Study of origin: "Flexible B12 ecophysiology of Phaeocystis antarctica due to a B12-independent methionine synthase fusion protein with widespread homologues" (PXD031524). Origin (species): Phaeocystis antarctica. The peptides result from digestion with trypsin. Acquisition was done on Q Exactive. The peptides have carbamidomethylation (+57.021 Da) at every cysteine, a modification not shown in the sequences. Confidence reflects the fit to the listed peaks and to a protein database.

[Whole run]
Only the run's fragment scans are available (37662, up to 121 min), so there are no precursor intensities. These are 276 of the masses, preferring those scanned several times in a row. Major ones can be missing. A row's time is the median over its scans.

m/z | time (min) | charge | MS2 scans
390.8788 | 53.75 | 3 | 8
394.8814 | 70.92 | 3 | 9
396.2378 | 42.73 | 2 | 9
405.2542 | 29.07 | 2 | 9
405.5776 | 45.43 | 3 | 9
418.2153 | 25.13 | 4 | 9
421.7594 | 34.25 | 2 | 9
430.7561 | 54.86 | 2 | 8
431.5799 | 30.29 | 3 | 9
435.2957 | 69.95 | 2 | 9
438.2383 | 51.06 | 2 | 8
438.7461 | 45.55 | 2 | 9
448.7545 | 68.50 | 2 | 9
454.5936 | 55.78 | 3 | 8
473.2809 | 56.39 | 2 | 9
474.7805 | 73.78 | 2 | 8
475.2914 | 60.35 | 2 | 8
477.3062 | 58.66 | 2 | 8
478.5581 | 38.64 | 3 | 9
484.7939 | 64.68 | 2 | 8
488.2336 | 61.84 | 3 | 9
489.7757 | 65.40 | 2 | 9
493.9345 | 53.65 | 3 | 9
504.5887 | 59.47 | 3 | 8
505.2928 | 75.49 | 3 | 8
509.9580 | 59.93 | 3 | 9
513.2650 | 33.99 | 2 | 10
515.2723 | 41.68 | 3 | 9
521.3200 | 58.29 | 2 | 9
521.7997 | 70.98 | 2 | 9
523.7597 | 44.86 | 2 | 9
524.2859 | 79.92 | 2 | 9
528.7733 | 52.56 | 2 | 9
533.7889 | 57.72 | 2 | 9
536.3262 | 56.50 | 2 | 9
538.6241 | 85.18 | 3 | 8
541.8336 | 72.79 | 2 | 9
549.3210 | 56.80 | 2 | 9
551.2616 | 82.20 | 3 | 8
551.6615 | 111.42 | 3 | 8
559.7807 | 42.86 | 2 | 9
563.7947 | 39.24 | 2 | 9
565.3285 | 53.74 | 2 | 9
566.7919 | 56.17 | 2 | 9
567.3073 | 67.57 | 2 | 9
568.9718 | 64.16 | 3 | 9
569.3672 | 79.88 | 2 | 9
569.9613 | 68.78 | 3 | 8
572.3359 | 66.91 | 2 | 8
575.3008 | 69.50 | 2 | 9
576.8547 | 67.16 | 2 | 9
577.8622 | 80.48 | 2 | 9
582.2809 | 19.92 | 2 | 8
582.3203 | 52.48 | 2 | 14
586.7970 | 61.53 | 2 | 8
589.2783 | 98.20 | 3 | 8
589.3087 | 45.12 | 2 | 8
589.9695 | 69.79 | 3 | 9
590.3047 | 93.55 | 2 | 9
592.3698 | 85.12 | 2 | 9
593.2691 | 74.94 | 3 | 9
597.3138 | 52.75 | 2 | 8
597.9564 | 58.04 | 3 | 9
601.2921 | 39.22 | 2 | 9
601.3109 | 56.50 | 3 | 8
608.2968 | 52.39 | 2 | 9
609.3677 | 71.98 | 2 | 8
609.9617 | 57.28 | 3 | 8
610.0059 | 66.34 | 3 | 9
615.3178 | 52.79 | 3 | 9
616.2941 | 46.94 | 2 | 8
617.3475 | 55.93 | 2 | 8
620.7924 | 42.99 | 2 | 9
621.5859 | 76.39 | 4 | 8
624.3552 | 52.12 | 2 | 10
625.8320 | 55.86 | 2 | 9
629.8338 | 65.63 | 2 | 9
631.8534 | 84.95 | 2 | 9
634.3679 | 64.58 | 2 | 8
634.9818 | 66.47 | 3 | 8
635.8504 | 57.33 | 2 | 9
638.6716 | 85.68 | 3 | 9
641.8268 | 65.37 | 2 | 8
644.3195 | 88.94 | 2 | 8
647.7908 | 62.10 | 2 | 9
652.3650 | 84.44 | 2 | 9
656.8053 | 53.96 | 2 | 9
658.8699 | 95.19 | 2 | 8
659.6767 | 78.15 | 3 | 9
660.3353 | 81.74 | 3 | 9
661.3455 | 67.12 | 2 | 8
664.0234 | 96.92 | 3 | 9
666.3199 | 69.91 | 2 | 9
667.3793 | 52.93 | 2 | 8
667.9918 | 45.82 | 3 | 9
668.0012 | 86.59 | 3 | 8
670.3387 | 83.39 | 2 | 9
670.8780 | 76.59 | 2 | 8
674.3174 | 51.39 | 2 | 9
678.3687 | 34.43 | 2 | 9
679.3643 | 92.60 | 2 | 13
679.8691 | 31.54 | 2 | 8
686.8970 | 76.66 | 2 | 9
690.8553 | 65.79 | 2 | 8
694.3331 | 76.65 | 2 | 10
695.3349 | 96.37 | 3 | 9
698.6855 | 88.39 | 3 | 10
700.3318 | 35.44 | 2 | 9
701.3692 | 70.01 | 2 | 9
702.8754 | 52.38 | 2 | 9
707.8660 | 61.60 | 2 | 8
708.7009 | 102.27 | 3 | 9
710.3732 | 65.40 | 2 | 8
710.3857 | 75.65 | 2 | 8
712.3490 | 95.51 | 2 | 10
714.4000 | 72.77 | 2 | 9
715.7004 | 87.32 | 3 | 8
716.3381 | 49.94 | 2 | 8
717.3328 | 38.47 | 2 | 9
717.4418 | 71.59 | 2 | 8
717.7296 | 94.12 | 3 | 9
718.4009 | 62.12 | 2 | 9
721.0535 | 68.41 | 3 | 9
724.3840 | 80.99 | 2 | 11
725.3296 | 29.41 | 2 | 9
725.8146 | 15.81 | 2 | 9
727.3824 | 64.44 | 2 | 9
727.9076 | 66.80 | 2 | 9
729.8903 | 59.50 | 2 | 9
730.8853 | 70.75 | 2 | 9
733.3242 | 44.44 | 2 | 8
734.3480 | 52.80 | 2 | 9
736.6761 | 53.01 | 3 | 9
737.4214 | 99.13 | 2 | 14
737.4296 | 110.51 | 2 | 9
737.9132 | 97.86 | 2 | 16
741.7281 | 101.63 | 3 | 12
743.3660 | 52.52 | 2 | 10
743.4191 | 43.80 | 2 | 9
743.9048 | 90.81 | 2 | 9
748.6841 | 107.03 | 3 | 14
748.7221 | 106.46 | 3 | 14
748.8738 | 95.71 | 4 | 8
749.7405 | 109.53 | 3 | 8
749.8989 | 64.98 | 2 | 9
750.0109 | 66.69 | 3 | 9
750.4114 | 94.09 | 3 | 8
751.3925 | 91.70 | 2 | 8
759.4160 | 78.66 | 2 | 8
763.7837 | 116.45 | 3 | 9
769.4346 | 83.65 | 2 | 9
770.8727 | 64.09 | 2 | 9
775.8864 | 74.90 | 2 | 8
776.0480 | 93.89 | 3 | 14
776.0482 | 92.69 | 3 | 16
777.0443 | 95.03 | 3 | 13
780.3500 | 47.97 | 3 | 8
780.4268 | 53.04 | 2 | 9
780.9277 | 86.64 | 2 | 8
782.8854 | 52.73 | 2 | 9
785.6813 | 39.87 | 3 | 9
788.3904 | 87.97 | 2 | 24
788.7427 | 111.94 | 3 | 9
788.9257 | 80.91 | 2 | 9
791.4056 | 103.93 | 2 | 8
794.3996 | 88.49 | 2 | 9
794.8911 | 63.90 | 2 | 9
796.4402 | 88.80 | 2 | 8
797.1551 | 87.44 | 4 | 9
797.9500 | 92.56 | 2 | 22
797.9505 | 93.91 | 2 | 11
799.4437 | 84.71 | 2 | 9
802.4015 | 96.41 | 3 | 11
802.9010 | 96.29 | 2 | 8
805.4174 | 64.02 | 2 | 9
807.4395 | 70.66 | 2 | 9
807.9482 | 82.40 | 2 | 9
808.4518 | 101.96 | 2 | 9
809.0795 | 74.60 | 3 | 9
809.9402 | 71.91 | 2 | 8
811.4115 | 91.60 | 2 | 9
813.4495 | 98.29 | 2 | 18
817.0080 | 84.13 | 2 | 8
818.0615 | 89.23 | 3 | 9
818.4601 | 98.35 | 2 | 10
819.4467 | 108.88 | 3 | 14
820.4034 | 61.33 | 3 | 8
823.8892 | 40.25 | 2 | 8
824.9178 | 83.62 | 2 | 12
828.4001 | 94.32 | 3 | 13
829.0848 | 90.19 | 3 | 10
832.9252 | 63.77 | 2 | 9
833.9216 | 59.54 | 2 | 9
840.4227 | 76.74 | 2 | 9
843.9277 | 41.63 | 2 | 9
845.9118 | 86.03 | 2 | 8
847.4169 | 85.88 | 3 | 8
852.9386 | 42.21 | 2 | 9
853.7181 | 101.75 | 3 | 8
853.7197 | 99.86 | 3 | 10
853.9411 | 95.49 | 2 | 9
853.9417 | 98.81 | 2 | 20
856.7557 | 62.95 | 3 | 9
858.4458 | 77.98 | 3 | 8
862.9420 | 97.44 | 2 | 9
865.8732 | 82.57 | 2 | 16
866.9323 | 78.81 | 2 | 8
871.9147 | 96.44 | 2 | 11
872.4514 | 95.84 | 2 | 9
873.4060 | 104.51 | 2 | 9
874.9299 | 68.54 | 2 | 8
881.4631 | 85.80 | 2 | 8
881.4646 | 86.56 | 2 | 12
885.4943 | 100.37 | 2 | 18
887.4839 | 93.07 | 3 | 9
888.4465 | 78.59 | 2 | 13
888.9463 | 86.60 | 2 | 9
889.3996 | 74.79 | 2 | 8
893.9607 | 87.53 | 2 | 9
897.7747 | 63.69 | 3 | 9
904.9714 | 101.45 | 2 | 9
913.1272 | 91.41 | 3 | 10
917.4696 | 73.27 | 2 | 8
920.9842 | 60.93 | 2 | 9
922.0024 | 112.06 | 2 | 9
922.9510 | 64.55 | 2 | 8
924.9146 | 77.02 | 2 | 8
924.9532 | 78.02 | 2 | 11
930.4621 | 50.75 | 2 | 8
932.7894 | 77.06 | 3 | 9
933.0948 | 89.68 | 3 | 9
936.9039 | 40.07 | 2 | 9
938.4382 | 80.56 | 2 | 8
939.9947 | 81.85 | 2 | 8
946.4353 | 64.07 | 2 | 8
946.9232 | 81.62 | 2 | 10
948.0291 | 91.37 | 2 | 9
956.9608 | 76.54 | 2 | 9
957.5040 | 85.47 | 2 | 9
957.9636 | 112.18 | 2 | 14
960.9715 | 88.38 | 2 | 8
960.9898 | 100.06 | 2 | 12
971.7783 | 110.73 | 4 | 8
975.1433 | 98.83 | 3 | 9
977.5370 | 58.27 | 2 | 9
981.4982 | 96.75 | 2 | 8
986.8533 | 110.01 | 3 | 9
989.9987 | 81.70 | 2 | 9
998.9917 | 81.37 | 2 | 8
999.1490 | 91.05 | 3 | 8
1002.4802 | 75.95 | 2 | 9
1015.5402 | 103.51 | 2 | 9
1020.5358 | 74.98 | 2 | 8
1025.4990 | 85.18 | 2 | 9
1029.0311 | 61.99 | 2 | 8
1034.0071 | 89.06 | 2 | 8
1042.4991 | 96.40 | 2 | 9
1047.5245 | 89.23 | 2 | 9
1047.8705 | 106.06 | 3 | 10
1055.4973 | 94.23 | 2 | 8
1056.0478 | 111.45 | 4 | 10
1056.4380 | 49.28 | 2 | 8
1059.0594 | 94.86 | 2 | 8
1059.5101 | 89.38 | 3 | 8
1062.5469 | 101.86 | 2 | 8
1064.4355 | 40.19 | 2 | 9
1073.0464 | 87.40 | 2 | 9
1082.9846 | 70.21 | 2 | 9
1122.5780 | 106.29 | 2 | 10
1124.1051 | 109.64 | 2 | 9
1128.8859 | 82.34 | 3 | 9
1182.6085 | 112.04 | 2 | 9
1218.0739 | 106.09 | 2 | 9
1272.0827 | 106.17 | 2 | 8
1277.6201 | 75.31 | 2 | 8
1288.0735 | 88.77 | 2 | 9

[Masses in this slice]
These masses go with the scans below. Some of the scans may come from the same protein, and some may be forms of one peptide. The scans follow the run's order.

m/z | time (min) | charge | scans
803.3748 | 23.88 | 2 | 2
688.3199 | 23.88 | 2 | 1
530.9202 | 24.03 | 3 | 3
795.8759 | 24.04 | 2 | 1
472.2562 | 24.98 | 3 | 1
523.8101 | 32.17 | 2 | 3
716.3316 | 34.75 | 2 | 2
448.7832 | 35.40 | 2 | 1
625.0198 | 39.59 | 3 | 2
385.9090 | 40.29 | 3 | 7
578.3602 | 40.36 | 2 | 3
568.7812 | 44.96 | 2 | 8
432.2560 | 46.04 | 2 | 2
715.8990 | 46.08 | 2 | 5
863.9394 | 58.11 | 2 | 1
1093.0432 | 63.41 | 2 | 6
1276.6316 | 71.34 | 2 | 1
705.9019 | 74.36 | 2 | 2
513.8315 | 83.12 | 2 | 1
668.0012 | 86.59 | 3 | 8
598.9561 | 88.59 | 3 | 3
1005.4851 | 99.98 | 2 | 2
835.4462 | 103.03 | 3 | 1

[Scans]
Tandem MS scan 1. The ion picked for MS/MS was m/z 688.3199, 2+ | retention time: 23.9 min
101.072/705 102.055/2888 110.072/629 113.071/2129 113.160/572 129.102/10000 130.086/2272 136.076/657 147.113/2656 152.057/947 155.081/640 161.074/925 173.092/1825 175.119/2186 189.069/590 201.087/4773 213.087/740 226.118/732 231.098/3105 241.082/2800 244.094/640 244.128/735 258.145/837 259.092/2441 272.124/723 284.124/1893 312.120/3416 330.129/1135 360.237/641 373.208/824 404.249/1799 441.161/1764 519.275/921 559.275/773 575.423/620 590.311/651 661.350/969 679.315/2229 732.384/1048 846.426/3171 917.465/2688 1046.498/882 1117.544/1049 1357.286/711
Fragment annotation:
mz,ion
147.113,y1 +K
404.249,y3 +KE
519.275,y4 +D
590.311,y5 +A
661.350,y6 +A
732.384,y7 +A
846.426,y8 +N
917.465,y9 +A
1046.498,y10 +E
1117.544,y11 +A
559.275,y11++
259.092,b2 +EE
330.129,b3 +A
129.102,y1-H2O
130.086,y1-NH3
258.145,y2-H2O
241.082,b2-H2O
312.120,b3-H2O
441.161,b4-H2O
102.055,a1
231.098,a2
679.315,parent-H2O++
173.092,internal EA-CO
201.087,internal EA
244.128,internal DK
272.124,internal AEA
Hits:
  EEAEANAAADKEK - 99%
From: Chaperone protein DnaK (dnaK, G9FI63)

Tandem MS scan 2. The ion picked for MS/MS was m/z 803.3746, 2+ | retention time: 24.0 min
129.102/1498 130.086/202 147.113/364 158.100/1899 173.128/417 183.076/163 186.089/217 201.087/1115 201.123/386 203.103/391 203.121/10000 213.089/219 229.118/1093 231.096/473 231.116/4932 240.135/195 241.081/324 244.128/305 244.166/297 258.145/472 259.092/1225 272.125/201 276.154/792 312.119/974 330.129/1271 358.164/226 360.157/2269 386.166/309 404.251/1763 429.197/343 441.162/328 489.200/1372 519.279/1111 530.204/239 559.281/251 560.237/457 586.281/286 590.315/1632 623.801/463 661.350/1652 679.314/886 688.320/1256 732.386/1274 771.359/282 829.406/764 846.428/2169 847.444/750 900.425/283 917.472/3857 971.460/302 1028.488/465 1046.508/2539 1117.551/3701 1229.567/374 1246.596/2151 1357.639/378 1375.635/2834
Relative to scan 1, the neutral mass is about 230.11 Da heavier. Recurring here: that scan's y5, y6, y7, y8, y9, y10, y11 and y11++. Shifted by that mass: scan 1's b2 to 489.200 (b4 here), b3 to 560.237 (b5 here).
Fragment annotation:
mz,ion
147.113,y1 +K
276.154,y2 +E
404.251,y3 +K
519.279,y4 +D
590.315,y5 +A
661.350,y6 +A
732.386,y7 +A
846.428,y8 +N
917.472,y9 +A
1046.508,y10 +E
1117.551,y11 +A
559.281,y11++
1246.596,y12 +E
623.801,y12++
1375.635,y13 +E
688.320,y13++
231.116,b2 +MV
360.157,b3 +E
489.200,b4 +E
560.237,b5 +A
129.102,y1-H2O
130.086,y1-NH3
258.145,y2-H2O
829.406,y8-NH3
1028.488,y10-H2O
1229.567,y12-NH3
1357.639,y13-H2O
679.314,y13-H2O++
203.121,a2
183.076,internal EA-H2O
186.089,internal AN
201.087,internal EA
201.123,internal VE-CO
229.118,internal VE
231.096,internal EE-CO
241.081,internal EE-H2O
244.128,internal DK
259.092,internal EE
272.125,internal AEA
312.119,internal EEA-H2O
330.129,internal EEA
386.166,internal AEAN
429.197,internal VEEA
Hits:
  MVEEAEANAAADKEK - 99%
From: Chaperone protein DnaK (dnaK, G9FI63)

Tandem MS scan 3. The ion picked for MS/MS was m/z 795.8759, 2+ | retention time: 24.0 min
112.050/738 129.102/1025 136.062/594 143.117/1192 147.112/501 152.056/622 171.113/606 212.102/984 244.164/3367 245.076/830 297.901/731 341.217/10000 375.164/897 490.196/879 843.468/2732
Fragment annotation:
mz,ion
147.112,y1 +K
244.164,y2 +P
341.217,y3 +P
843.468,y7
171.113,b2 +AV
129.102,y1-H2O
143.117,a2
212.102,internal PN
245.076,internal DE
375.164,internal PNY
Hits:
  AVDEM[Oxidation]ADPNYKPPK - 90%
From: Cyclic nucleotide-binding domain-containing protein (PANT1444_LOCUS20189, A0A7S0I3P2)

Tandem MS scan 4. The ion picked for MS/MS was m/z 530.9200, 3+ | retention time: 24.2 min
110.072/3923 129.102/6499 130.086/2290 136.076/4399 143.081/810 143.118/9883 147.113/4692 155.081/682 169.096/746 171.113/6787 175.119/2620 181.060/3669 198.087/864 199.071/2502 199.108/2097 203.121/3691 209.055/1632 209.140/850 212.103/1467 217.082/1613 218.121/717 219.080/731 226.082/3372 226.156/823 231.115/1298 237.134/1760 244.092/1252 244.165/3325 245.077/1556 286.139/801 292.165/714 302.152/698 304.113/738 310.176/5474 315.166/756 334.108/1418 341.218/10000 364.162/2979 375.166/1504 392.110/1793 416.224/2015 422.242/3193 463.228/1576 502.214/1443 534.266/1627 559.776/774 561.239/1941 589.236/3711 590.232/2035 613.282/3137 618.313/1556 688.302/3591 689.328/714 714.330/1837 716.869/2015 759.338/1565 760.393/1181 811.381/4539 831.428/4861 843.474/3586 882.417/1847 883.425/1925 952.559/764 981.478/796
Same neutral mass as scan 3, in a different charge state and at about the same time. Recurring here: that scan's b2, y1, y2, y3 and y7.
Fragment annotation:
mz,ion
147.113,y1 +K
244.165,y2 +P
341.218,y3 +P
843.474,y7
422.242,y7++
171.113,b2 +AV
286.139,b3 +D
129.102,y1-H2O
130.086,y1-NH3
226.156,y2-H2O
143.118,a2
334.108,internal M[Oxidation]AD
375.166,internal PNY
392.110,internal DEM[Oxidation]
136.076,Imm-Y
Hits:
  AVDEM[Oxidation]ADPNYKPPK - 90%
From: Cyclic nucleotide-binding domain-containing protein (PANT1444_LOCUS20189, A0A7S0I3P2)
Looks chimeric with: ENPEHVAPTSTDYK (3+), giving b2 244.092, y2 310.176, y5 613.282, y6 714.330, y7 811.381, y8 882.417

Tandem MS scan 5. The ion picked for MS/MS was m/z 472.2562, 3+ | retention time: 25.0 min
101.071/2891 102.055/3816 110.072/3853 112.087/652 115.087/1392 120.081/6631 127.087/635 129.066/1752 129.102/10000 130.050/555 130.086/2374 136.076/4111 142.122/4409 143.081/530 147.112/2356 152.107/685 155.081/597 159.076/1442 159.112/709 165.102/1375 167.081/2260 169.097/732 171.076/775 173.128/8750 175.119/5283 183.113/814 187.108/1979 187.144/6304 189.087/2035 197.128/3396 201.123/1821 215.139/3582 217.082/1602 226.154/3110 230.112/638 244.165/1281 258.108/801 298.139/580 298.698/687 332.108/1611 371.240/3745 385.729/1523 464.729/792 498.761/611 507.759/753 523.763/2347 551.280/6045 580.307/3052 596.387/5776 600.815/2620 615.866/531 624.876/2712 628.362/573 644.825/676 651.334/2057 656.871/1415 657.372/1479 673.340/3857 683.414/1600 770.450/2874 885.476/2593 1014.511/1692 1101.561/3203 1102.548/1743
Fragment annotation:
mz,ion
175.119,y1 +R
371.240,y3 +PV
596.387,y5 +PK
298.698,y5++
683.414,y6 +S
770.450,y7 +S
385.729,y7++
885.476,y8 +D
1014.511,y9 +E
507.759,y9++
1101.561,y10 +S
551.280,y10++
600.815,y11++ +V
651.334,y12++ +T
215.139,b2 +IT
498.761,y9-H2O++
197.128,b2-H2O
187.144,a2
332.108,internal SED
102.055,Imm-E
112.087,Imm-R-NH3
Hits:
  ITVSEDSSPKPVR - 99%
From: RNA helicase (PANT1444_LOCUS74, A0A7S0DUJ9)

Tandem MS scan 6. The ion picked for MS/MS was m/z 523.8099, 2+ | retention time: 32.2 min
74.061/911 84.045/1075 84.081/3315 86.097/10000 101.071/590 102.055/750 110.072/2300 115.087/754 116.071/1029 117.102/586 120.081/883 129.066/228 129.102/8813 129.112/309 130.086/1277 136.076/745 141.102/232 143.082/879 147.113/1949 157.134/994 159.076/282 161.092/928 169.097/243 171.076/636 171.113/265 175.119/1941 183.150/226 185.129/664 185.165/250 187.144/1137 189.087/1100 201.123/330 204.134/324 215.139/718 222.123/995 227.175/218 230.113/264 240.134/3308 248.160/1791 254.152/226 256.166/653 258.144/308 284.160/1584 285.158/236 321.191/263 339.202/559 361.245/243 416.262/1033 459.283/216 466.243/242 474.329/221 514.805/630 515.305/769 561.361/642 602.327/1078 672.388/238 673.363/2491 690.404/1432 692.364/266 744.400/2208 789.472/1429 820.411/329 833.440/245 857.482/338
Fragment annotation:
mz,ion
147.113,y1 +K
248.160,y2 +T
361.245,y3 +L
474.329,y4 +L
561.361,y5 +S
690.404,y6 +E
789.472,y7 +V
459.283,y8++ +K
258.144,b2 +EK
129.102,y1-H2O
130.086,y1-NH3
672.388,y6-H2O
240.134,b2-H2O
339.202,b3-H2O
102.055,a1
514.805,parent-H2O++
74.061,Imm-T
84.045,Imm-E-H2O
84.081,Imm-K-NH3
86.097,Imm-L/I
515.305,parent-H2O++ M+1
Hits:
  EKVESLLTK - 99%
From: Chaperone protein DnaK (dnaK, G9FI63)

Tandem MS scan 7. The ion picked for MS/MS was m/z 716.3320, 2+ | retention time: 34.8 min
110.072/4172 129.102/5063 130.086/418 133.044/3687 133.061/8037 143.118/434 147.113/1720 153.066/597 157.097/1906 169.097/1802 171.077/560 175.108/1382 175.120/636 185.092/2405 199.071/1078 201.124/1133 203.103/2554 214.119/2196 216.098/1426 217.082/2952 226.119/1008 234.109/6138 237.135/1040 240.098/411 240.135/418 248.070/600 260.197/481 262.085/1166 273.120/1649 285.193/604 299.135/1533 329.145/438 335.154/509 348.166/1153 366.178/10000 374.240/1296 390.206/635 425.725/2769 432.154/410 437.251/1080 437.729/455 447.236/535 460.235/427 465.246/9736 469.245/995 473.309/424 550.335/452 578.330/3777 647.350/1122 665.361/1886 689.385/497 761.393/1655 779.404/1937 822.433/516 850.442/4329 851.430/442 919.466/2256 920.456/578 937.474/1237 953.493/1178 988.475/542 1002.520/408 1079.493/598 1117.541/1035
Fragment annotation:
mz,ion
133.061,y1 +N
234.109,y2 +T
335.154,y3 +T
366.178,b3 +DIH
465.246,b4 +V
578.330,b5 +L
665.361,b6 +S
779.404,b7 +N
390.206,b7++
850.442,b8 +A
425.725,b8++
937.474,b9 +S
469.245,b9++
216.098,y2-H2O
217.082,y2-NH3
348.166,b3-H2O
447.236,b4-H2O
647.350,b6-H2O
761.393,b7-H2O
919.466,b9-H2O
920.456,b9-NH3
460.235,b9-H2O++
1079.493,b10-H2O
201.124,a2
437.251,a4
550.335,a5
175.108,internal TT-CO
185.092,internal TT-H2O
203.103,internal TT
237.135,internal HV
248.070,internal SC
262.085,internal CT
273.120,internal SNA
110.072,Imm-H
133.044,Imm-C(cam)
Hits:
  DIHVLSNASCTTN - 99%
From: Glyceraldehyde-3-phosphate dehydrogenase (PANT1444_LOCUS10261, A0A7S0ELY2)

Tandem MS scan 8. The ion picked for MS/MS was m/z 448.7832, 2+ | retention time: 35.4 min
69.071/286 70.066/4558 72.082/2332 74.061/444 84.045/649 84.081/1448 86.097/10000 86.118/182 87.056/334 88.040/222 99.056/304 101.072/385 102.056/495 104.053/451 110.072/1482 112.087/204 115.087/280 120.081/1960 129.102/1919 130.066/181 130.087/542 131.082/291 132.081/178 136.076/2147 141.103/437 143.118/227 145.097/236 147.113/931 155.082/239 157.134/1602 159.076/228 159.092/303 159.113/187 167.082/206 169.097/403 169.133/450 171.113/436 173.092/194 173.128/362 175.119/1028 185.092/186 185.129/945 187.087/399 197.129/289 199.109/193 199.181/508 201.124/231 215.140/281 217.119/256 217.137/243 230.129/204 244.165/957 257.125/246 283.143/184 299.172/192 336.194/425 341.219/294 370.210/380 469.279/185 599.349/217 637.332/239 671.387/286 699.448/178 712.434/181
Fragment annotation:
mz,ion
147.113,y1 +K
244.165,y2 +P
599.349,y6
712.434,y7 +L
185.129,b2 +IA
129.102,y1-H2O
130.087,y1-NH3
157.134,a2
143.118,internal LG-CO
169.133,internal VP-CO
171.113,internal LG
197.129,internal VP
257.125,internal GQA
299.172,internal LGQ
370.210,internal ALGQ
70.066,Imm-P
72.082,Imm-V
84.045,Imm-Q-NH3
84.081,Imm-K-NH3
86.097,Imm-L/I
101.072,Imm-Q
Hits:
  IALGQAVPK - 95%
From: 60S acidic ribosomal protein P1 (PANT1444_LOCUS2006, A0A7S0E2D2)

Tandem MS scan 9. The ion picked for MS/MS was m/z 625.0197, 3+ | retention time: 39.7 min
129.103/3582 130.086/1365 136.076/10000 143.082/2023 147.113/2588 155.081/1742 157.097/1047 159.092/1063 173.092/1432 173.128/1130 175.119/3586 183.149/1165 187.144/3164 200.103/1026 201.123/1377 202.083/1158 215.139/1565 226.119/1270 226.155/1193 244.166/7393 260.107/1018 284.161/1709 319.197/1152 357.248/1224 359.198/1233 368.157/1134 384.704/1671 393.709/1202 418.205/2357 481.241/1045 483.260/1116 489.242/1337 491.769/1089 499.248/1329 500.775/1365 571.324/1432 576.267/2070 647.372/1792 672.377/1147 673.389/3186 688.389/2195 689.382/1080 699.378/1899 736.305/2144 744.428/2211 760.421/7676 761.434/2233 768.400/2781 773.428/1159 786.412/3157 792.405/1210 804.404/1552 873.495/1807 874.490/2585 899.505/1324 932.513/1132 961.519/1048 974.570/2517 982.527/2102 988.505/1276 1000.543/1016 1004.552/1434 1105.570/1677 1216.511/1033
Fragment annotation:
mz,ion
147.113,y1 +K
244.166,y2 +P
357.248,y3 +L
673.389,y7
760.421,y8 +S
173.092,b2 +AT
571.324,b5 +NK[Dimethyl]Q
699.378,b6 +Q
786.412,b7 +S
393.709,b7++
899.505,b8 +I
1000.543,b9 +T
500.775,b9++
129.103,y1-H2O
130.086,y1-NH3
226.155,y2-H2O
155.081,b2-H2O
768.400,b7-H2O
384.704,b7-H2O++
982.527,b9-H2O
491.769,b9-H2O++
Hits:
  ATNK[Dimethyl]QQSITISGASTLPK - 85%
From: Chaperone protein DnaK (dnaK, G9FI63)

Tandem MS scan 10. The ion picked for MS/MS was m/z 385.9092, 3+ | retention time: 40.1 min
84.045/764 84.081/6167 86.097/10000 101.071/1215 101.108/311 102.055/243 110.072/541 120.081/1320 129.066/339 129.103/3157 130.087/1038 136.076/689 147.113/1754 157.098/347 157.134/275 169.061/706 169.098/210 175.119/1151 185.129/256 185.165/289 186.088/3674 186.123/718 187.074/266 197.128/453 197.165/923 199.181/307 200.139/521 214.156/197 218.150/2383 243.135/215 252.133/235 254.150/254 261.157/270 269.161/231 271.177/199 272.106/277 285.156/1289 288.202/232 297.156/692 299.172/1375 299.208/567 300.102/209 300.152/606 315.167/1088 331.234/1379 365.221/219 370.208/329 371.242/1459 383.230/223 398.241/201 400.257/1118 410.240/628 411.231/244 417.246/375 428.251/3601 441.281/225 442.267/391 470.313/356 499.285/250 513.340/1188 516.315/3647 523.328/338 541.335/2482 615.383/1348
Fragment annotation:
mz,ion
147.113,y1 +K
218.150,y2 +A
331.234,y3 +I
516.315,y5 +GQ
615.383,y6 +V
186.123,b2 +KG
315.167,b3 +E
428.251,b4 +L
541.335,b5 +L
129.103,y1-H2O
130.087,y1-NH3
200.139,y2-H2O
441.281,y4-H2O
442.267,y4-NH3
499.285,y5-NH3
169.098,b2-NH3
297.156,b3-H2O
410.240,b4-H2O
523.328,b5-H2O
101.108,a1
400.257,a4
513.340,a5
157.098,internal VG
157.134,internal IA-CO
185.129,internal IA
186.088,internal GQ
243.135,internal EL
285.156,internal VGQ
299.172,internal GQI
370.208,internal GQIA
398.241,internal LVGQ
84.045,Imm-E-H2O
84.081,Imm-K-NH3
86.097,Imm-L/I
101.071,Imm-Q
102.055,Imm-E
Hits:
  KGELLVGQIAK - 99%
From: Chaperone protein DnaK (dnaK, G9FI63)

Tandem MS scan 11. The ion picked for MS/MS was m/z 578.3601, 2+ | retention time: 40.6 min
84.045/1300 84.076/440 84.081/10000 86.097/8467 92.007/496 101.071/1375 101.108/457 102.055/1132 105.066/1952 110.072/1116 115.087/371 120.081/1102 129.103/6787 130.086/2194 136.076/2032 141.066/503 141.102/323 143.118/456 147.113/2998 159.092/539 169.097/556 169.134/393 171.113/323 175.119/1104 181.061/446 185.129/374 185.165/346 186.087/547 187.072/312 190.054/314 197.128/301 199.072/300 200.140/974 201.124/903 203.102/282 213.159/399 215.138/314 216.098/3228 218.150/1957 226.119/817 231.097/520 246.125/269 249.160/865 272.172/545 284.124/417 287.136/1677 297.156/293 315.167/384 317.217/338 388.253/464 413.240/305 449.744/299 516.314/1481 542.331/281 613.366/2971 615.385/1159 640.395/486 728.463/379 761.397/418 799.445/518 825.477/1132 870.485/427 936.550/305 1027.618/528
Same neutral mass as scan 10, at another charge and at about the same time. Recurring here: scan 10's b3, y1, y2, y5 and y6.
Fragment annotation:
mz,ion
147.113,y1 +K
218.150,y2 +A
516.314,y5 +GQI
615.385,y6 +V
728.463,y7 +L
1027.618,y10 +GEL
315.167,b3 +KGE
640.395,b6 +LLV
825.477,b8 +GQ
413.240,b8++
129.103,y1-H2O
130.086,y1-NH3
200.140,y2-H2O
201.124,y2-NH3
169.097,b2-NH3
297.156,b3-H2O
101.108,a1
84.045,Imm-E-H2O
84.081,Imm-K-NH3
86.097,Imm-L/I
101.071,Imm-Q
102.055,Imm-E
Hits:
  KGELLVGQIAK - 99%
From: Chaperone protein DnaK (dnaK, G9FI63)

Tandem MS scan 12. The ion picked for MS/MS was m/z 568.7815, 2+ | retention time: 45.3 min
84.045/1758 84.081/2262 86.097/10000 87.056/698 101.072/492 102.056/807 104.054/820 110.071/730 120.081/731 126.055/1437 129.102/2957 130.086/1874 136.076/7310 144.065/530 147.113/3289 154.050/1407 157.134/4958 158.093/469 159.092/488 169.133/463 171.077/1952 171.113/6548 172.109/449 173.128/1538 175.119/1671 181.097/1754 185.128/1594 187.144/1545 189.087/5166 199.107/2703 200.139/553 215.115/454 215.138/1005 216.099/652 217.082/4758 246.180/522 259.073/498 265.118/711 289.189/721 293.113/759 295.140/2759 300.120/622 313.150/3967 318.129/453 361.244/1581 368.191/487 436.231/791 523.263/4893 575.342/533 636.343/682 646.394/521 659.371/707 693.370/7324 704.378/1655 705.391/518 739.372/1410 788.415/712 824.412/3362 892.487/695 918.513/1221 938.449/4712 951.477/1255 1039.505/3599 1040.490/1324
Fragment annotation:
mz,ion
175.119,y1 +R
436.231,y4 +GFG
523.263,y5 +S
636.343,y6 +I
693.370,y7 +G
824.412,y8 +M
938.449,y9 +N
1039.505,y10 +T
199.107,b2 +PT
313.150,b3 +N
158.093,y1-NH3
215.115,y2-NH3
181.097,b2-H2O
295.140,b3-H2O
171.113,a2
216.099,internal TN
86.097,Imm-L/I
87.056,Imm-N
104.054,Imm-M
120.081,Imm-F
Hits:
  PTNMGISGFGR - 99%
From: Glyceraldehyde-3-phosphate dehydrogenase (PANT1444_LOCUS10261, A0A7S0ELY2)

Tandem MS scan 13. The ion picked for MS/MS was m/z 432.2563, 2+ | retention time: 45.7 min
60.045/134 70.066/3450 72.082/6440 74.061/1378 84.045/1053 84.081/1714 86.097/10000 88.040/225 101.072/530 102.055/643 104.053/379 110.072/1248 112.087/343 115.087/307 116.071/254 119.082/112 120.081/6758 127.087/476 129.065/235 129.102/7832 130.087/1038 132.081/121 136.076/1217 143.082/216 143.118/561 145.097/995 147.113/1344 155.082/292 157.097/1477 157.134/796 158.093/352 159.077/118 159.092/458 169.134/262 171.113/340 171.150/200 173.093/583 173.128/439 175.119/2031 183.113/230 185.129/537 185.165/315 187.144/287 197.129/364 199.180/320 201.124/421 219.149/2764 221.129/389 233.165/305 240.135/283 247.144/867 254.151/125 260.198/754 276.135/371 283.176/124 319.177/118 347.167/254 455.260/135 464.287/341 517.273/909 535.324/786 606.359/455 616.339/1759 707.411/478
Fragment annotation:
mz,ion
147.113,y1 +K
260.198,y2 +L
464.287,y4 +GF
535.324,y5 +A
606.359,y6 +A
707.411,y7 +T
157.097,b2 +GV
130.087,y1-NH3
240.135,b3-H2O
129.102,a2
101.072,internal AG-CO
115.087,internal AA-CO
129.065,internal AG
143.082,internal AA
145.097,internal TA-CO
155.082,internal TA-H2O
173.093,internal TA
173.128,internal VT-CO
183.113,internal VT-H2O
201.124,internal VT
276.135,internal AGF
72.082,Imm-V
74.061,Imm-T
84.081,Imm-K-NH3
86.097,Imm-L/I
120.081,Imm-F
Hits:
  GVTAAGFLK - 90%
From: Cyclic nucleotide-binding domain-containing protein (PANT1444_LOCUS20189, A0A7S0I3P2)

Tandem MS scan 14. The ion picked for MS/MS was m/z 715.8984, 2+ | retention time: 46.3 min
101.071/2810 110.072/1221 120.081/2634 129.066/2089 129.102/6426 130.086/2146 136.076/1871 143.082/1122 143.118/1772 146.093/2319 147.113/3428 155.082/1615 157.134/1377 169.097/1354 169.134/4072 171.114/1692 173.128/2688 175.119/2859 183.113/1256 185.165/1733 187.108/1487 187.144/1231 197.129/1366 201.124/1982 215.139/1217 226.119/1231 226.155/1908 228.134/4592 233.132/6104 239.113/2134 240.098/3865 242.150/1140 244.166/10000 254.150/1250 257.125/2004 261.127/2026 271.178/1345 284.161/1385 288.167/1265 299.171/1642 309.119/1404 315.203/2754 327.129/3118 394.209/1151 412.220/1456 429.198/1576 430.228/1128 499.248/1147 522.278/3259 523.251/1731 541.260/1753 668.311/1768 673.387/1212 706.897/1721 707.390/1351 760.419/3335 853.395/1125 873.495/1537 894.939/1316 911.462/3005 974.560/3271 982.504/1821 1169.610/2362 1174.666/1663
Compared with scan 9, the neutral mass is about 442.26 Da lighter. Shared peaks include that scan's y1, y2, y7 and y8. Moved by the same mass: scan 9's b6 to 257.125 (b2 here).
Fragment annotation:
mz,ion
147.113,y1 +K
244.166,y2 +P
673.387,y7
760.419,y8 +S
974.560,y10 +TI
1174.666,y12 +SI
257.125,b2 +QQ
129.102,y1-H2O
130.086,y1-NH3
226.155,y2-H2O
239.113,b2-H2O
240.098,b2-NH3
327.129,b3-NH3
541.260,b5-NH3
1169.610,b12-H2O
101.071,a1
706.897,parent-H2O++
707.390,parent-NH3++
430.228,internal QSIT
Hits:
  QQSITISGASTLPK - 99%
From: Chaperone protein DnaK (dnaK, G9FI63)

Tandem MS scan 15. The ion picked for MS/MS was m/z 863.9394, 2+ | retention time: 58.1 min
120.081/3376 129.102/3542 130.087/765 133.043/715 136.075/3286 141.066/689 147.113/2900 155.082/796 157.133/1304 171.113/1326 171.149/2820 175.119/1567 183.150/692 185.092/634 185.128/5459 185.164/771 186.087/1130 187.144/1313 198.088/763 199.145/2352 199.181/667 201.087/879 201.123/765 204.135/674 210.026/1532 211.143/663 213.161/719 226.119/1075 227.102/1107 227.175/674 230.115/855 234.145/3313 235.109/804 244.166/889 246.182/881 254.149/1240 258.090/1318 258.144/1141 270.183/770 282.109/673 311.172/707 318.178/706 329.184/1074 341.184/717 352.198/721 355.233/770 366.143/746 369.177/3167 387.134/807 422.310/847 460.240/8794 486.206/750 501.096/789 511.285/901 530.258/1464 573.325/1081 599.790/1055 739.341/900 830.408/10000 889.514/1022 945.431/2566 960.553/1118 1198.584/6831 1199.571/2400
Fragment annotation:
mz,ion
147.113,y1 +K
234.145,y2 +S
460.240,y4 +PE
573.325,y5 +L
830.408,y7 +PC
945.431,y8 +D
1198.584,y11 +PGV
599.790,y11++
185.128,b2 +AL
355.233,b4 +LG
129.102,y1-H2O
130.087,y1-NH3
511.285,b6-H2O
157.133,a2
155.082,internal PG
171.113,internal LG
183.150,internal LP-CO
185.092,internal SP
199.181,internal LL-CO
211.143,internal LP
227.102,internal PE
227.175,internal LL
254.149,internal PGV
258.090,internal PC
258.144,internal LGS
341.184,internal SPGV
369.177,internal PGVD
133.043,Imm-C(cam)
Hits:
  ALLGSSPGVDPCLPESK - 99%
From: Uncharacterized protein (PANT1444_LOCUS10909, A0A7S0EQ72)

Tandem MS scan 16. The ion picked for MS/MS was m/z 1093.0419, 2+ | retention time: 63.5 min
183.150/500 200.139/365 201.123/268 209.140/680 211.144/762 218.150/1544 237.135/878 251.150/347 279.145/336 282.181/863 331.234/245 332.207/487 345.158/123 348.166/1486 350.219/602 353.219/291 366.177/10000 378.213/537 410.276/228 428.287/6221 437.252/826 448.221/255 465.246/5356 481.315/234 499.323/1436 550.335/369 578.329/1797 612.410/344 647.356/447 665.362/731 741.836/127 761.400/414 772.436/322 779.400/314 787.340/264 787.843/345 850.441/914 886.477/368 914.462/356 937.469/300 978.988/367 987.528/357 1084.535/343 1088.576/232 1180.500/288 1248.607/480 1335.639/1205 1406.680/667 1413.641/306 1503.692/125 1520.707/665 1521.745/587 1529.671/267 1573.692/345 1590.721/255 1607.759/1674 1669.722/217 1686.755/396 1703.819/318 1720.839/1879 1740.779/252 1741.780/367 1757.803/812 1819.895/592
Against scan 7, this peptide measures about 753.42 Da heavier. The peaks in common include that scan's b3, b4, b5, b6, b7, b8 and b9. Moved by the same mass: that scan's y1 to 886.477 (y8 here), y2 to 987.528 (y9 here), y3 to 1088.576 (y10 here).
Fragment annotation:
mz,ion
218.150,y2 +AK
331.234,y3 +L
428.287,y4 +P
499.323,y5 +A
612.410,y6 +L
772.436,y7 +C
886.477,y8 +N
987.528,y9 +T
1088.576,y10 +T
1248.607,y11 +C
1335.639,y12 +S
1406.680,y13 +A
1520.707,y14 +N
1607.759,y15 +S
1720.839,y16 +L
1819.895,y17 +V
978.988,y18++ +H
366.177,b3 +DIH
465.246,b4 +V
578.329,b5 +L
665.362,b6 +S
779.400,b7 +N
850.441,b8 +A
937.469,b9 +S
1413.641,b13
787.340,b14++ +C
1686.755,b15 +L
1757.803,b16 +A
200.139,y2-H2O
410.276,y4-H2O
1503.692,y14-NH3
1590.721,y15-NH3
1703.819,y16-NH3
348.166,b3-H2O
647.356,b6-H2O
761.400,b7-H2O
1669.722,b15-NH3
1740.779,b16-NH3
201.123,a2
437.252,a4
550.335,a5
1084.535,parent-NH3++
183.150,internal PL-CO
209.140,internal HV-CO
211.144,internal PL
237.135,internal HV
251.150,internal IH
282.181,internal LAP
345.158,internal CLA
350.219,internal IHV
353.219,internal APLA
787.843,b14++ M+1
1741.780,b16-NH3 M+1
Hits:
  DIHVLSNASCTTNCLAPLAK - 99%
From: Glyceraldehyde-3-phosphate dehydrogenase (PANT1444_LOCUS10261, A0A7S0ELY2)

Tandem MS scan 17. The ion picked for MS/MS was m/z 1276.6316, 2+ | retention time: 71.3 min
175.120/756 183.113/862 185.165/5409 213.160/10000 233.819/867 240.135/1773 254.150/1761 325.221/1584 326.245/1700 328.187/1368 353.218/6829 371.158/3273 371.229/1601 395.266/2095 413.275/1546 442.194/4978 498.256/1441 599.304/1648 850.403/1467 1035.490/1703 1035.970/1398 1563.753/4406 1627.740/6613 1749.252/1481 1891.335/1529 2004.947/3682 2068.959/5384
Fragment annotation:
mz,ion
498.256,y4
599.304,y5 +T
850.403,y7 +NH
2068.959,y19
213.160,b2 +VI
326.245,b3 +I
413.275,b4 +S
1563.753,y14-CH4SO
2004.947,y19-CH4SO
395.266,b4-H2O
185.165,a2
371.158,internal PSAD
442.194,internal PSADA
Hits:
  VIISAPSADAPMFVM[Oxidation]GVNHTSYTK - 70%
  VIISAPSADAPM[Oxidation]FVMGVNHTSYTK - 15%
The site of the modification is ambiguous.
From: Glyceraldehyde-3-phosphate dehydrogenase (PANT1444_LOCUS10261, A0A7S0ELY2)

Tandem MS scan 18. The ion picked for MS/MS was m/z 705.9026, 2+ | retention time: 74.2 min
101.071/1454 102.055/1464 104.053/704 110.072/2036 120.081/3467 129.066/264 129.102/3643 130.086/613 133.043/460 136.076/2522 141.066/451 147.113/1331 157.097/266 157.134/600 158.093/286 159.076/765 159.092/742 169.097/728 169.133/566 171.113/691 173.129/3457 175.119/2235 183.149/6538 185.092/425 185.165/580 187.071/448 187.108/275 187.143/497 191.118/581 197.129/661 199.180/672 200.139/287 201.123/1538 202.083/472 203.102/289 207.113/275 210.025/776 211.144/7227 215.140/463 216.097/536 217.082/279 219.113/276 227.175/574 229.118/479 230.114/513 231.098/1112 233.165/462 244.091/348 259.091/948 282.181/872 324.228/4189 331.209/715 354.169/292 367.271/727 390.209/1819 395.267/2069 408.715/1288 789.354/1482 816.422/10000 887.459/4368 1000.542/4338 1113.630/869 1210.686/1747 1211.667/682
Fragment annotation:
mz,ion
175.119,y1 +R
390.209,y3 +SQ
816.422,y7
408.715,y7++
887.459,y8 +A
1000.542,y9 +L
1113.630,y10 +L
1210.686,y11 +P
201.123,b2 +TV
158.093,y1-NH3
173.129,a2
282.181,internal LAP
324.228,internal PLL
395.267,internal PLLA
101.071,Imm-Q
Hits:
  TVPLLAPLTDSQR - 99%
From: Cyclic nucleotide-binding domain-containing protein (PANT1444_LOCUS20189, A0A7S0I3P2)

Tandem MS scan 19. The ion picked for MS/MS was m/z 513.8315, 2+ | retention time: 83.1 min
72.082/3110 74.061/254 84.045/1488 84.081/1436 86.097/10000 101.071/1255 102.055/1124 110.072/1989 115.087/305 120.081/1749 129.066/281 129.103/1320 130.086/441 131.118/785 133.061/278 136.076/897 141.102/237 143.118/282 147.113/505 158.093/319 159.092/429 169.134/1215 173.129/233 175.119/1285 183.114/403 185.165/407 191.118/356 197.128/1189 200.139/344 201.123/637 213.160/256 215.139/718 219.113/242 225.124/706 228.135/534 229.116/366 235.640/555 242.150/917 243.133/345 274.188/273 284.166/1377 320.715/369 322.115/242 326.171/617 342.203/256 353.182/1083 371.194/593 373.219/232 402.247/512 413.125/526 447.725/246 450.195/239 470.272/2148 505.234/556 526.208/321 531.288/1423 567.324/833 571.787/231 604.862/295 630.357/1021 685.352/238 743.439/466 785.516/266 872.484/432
Fragment annotation:
mz,ion
147.113,y1 +K
785.516,y7
242.150,b2 +LQ
129.103,y1-H2O
130.086,y1-NH3
200.139,y2-H2O
201.123,y2-NH3
225.124,b2-NH3
342.203,internal LEV
72.082,Imm-V
84.045,Imm-E-H2O
84.081,Imm-K-NH3
86.097,Imm-L/I
101.071,Imm-Q
102.055,Imm-E
Hits:
  LQILEVLAK - 50%
From: Band 7 domain-containing protein (PANT1444_LOCUS13006, A0A7S0HPH7), if the peptide is right

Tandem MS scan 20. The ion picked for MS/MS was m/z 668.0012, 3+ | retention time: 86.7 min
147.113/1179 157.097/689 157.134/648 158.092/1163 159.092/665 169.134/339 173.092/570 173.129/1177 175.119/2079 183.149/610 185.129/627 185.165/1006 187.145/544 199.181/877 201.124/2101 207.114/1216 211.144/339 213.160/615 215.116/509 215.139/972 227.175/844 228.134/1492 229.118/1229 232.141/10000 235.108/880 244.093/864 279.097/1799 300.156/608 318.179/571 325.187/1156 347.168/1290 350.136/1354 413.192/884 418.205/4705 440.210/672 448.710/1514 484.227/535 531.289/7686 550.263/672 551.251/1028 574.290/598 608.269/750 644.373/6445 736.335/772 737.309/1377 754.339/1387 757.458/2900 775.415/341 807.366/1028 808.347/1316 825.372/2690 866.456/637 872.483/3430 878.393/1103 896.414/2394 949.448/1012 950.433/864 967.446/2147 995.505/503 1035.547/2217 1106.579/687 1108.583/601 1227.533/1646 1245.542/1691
Fragment annotation: no ion series assigned
Hits: unknown

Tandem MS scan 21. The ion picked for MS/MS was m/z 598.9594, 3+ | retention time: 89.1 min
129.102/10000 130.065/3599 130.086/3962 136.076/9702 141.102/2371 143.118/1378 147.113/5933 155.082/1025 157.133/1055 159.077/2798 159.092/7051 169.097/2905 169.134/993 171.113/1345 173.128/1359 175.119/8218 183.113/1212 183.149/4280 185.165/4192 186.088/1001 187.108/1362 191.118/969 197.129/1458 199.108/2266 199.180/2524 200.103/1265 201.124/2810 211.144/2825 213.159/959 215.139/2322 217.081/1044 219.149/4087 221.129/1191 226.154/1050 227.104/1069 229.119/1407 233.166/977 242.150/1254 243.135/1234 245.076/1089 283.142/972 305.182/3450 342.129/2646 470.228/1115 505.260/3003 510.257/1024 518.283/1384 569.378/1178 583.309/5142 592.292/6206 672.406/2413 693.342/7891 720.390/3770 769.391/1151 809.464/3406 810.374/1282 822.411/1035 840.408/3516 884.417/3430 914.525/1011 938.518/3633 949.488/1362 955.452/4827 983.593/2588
Fragment annotation:
mz,ion
147.113,y1 +K
305.182,y3 +SA
505.260,y5 +AE
592.292,y6 +S
693.342,y7 +T
840.408,y8 +F
226.154,b2 +KP
470.228,b4 +ED
583.309,b5 +I
769.391,b6 +W
884.417,b7 +D
955.452,b8 +A
129.102,y1-H2O
130.086,y1-NH3
201.124,y2-NH3
822.411,y8-H2O
169.097,b3-H2O++
227.104,b4-NH3++
342.129,internal PED
159.092,Imm-W
Hits:
  KPEDIWDAFTSAESAK - 99%
From: Nop domain-containing protein (PANT1444_LOCUS20872, A0A7S0NG10)

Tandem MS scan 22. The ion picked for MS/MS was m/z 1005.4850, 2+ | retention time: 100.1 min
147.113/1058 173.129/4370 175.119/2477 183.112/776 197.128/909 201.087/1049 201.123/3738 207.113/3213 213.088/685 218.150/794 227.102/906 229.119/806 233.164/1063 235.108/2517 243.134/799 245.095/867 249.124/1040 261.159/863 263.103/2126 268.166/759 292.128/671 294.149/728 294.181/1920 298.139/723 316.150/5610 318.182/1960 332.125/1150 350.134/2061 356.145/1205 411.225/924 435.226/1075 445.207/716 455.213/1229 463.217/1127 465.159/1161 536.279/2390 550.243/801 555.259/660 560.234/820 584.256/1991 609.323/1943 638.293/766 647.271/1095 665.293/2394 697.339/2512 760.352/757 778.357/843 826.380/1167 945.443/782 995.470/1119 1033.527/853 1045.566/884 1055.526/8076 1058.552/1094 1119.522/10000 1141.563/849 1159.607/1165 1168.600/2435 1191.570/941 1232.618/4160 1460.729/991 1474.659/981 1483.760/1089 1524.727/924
Fragment annotation:
mz,ion
147.113,y1 +K
294.149,y2 +M[Oxidation]
536.279,y4 +LE
1119.522,y9
1232.618,y10 +L
1460.729,y12 +DI
201.123,b2 +SL
316.150,b3 +D
463.217,b4 +F
550.243,b5 +S
778.357,b7 +DI
1055.526,y9-CH4SO
1483.760,y13-CH4SO
183.112,b2-H2O
298.139,b3-H2O
445.207,b4-H2O
647.271,b6-H2O
760.352,b7-H2O
173.129,a2
435.226,a4
332.125,internal DFS-H2O
350.134,internal DFS
356.145,internal PEE
455.213,internal PEEV
465.159,internal DFSD
584.256,internal PEEVE
697.339,internal PEEVEL
Hits:
  SLDFSDILPEEVELEM[Oxidation]K - 99%
From: Nop domain-containing protein (PANT1444_LOCUS20872, A0A7S0NG10)

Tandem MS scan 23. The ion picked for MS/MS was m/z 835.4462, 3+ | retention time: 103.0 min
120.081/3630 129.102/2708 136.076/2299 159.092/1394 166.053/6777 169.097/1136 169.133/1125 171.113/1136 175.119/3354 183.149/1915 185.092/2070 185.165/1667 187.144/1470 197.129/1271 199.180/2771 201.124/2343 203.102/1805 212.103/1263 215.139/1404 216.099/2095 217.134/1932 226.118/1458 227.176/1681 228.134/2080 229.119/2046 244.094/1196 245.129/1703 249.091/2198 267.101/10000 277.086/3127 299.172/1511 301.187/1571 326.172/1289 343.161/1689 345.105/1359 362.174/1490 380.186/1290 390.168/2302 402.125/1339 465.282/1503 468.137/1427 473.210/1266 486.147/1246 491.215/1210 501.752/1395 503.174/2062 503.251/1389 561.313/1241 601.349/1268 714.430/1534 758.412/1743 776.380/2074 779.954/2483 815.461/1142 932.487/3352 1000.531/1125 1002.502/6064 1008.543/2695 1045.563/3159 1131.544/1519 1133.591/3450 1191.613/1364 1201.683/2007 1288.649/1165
Fragment annotation:
mz,ion
301.187,y3 +GPK
503.251,y5 +SD
776.380,y8 +SVS
1133.591,y11 +PFI
229.119,b2 +VE
129.102,y1-H2O
201.124,a2
120.081,Imm-F
Hits:
  VELSNLSQASINLPFISVSSDGPK as its M+2 isotope - 55%
From: Chaperone protein DnaK (dnaK, G9FI63), if the peptide is right

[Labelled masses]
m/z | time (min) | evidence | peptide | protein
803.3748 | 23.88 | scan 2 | MVEEAEANAAADKEK | dnaK
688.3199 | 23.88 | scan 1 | EEAEANAAADKEK | dnaK
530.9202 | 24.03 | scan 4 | AVDEM[Oxidation]ADPNYKPPK | Cyclic nucleotide-binding domain-containing protein (A0A7S0I3P2)
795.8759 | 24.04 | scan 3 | AVDEM[Oxidation]ADPNYKPPK | Cyclic nucleotide-binding domain-containing protein (A0A7S0I3P2)
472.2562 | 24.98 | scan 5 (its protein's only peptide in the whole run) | ITVSEDSSPKPVR | RNA helicase (A0A7S0DUJ9) (rests on one peptide)
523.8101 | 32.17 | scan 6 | EKVESLLTK | dnaK
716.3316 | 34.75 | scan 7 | DIHVLSNASCTTN | Glyceraldehyde-3-phosphate dehydrogenase (A0A7S0ELY2)
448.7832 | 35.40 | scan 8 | IALGQAVPK | 60S acidic ribosomal protein P1 (A0A7S0E2D2)
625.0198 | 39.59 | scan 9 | ATNK[Dimethyl]QQSITISGASTLPK | dnaK
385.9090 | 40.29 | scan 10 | KGELLVGQIAK | dnaK
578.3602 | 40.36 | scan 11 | KGELLVGQIAK | dnaK
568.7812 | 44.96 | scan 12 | PTNMGISGFGR | Glyceraldehyde-3-phosphate dehydrogenase (A0A7S0ELY2)
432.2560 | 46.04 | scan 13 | GVTAAGFLK | Cyclic nucleotide-binding domain-containing protein (A0A7S0I3P2)
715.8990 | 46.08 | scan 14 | QQSITISGASTLPK | dnaK
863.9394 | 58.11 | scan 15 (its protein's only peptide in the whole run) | ALLGSSPGVDPCLPESK | Uncharacterized protein (A0A7S0EQ72) (rests on one peptide)
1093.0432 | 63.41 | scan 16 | DIHVLSNASCTTNCLAPLAK | Glyceraldehyde-3-phosphate dehydrogenase (A0A7S0ELY2)
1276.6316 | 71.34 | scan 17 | VIISAPSADAPMFVM[Oxidation]GVNHTSYTK (site uncertain) | Glyceraldehyde-3-phosphate dehydrogenase (A0A7S0ELY2)
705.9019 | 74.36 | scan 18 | TVPLLAPLTDSQR | Cyclic nucleotide-binding domain-containing protein (A0A7S0I3P2)
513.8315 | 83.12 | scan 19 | LQILEVLAK (uncertain) | Band 7 domain-containing protein (A0A7S0HPH7), if the peptide is right
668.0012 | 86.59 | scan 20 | unlabelled | -
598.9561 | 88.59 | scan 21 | KPEDIWDAFTSAESAK | Nop domain-containing protein (A0A7S0NG10)
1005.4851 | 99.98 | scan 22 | SLDFSDILPEEVELEM[Oxidation]K | Nop domain-containing protein (A0A7S0NG10)
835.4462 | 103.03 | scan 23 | VELSNLSQASINLPFISVSSDGPK as its M+2 isotope (uncertain) | dnaK, if the peptide is right

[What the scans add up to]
- Scans 1, 2, 6, 9, 10, 11 and 14: 6 peptides of Chaperone protein DnaK (dnaK, G9FI63). These scans cover residues 45-55, 486-503, 509-523 and 557-565 of its 621 residues. Scan 23 may belong here too.
- Scans 3, 4, 13 and 18: 3 peptides of Cyclic nucleotide-binding domain-containing protein (PANT1444_LOCUS20189, A0A7S0I3P2). These scans cover residues 16-29 and 158-179 of its 193 residues.
- Scans 7, 12, 16 and 17: 4 peptides of Glyceraldehyde-3-phosphate dehydrogenase (PANT1444_LOCUS10261, A0A7S0ELY2). These scans cover residues 2-12 and 121-164 of its 339 residues.
- Scans 21 and 22: 2 peptides of Nop domain-containing protein (PANT1444_LOCUS20872, A0A7S0NG10). These scans cover residues 24-39 and 221-237 of its 506 residues.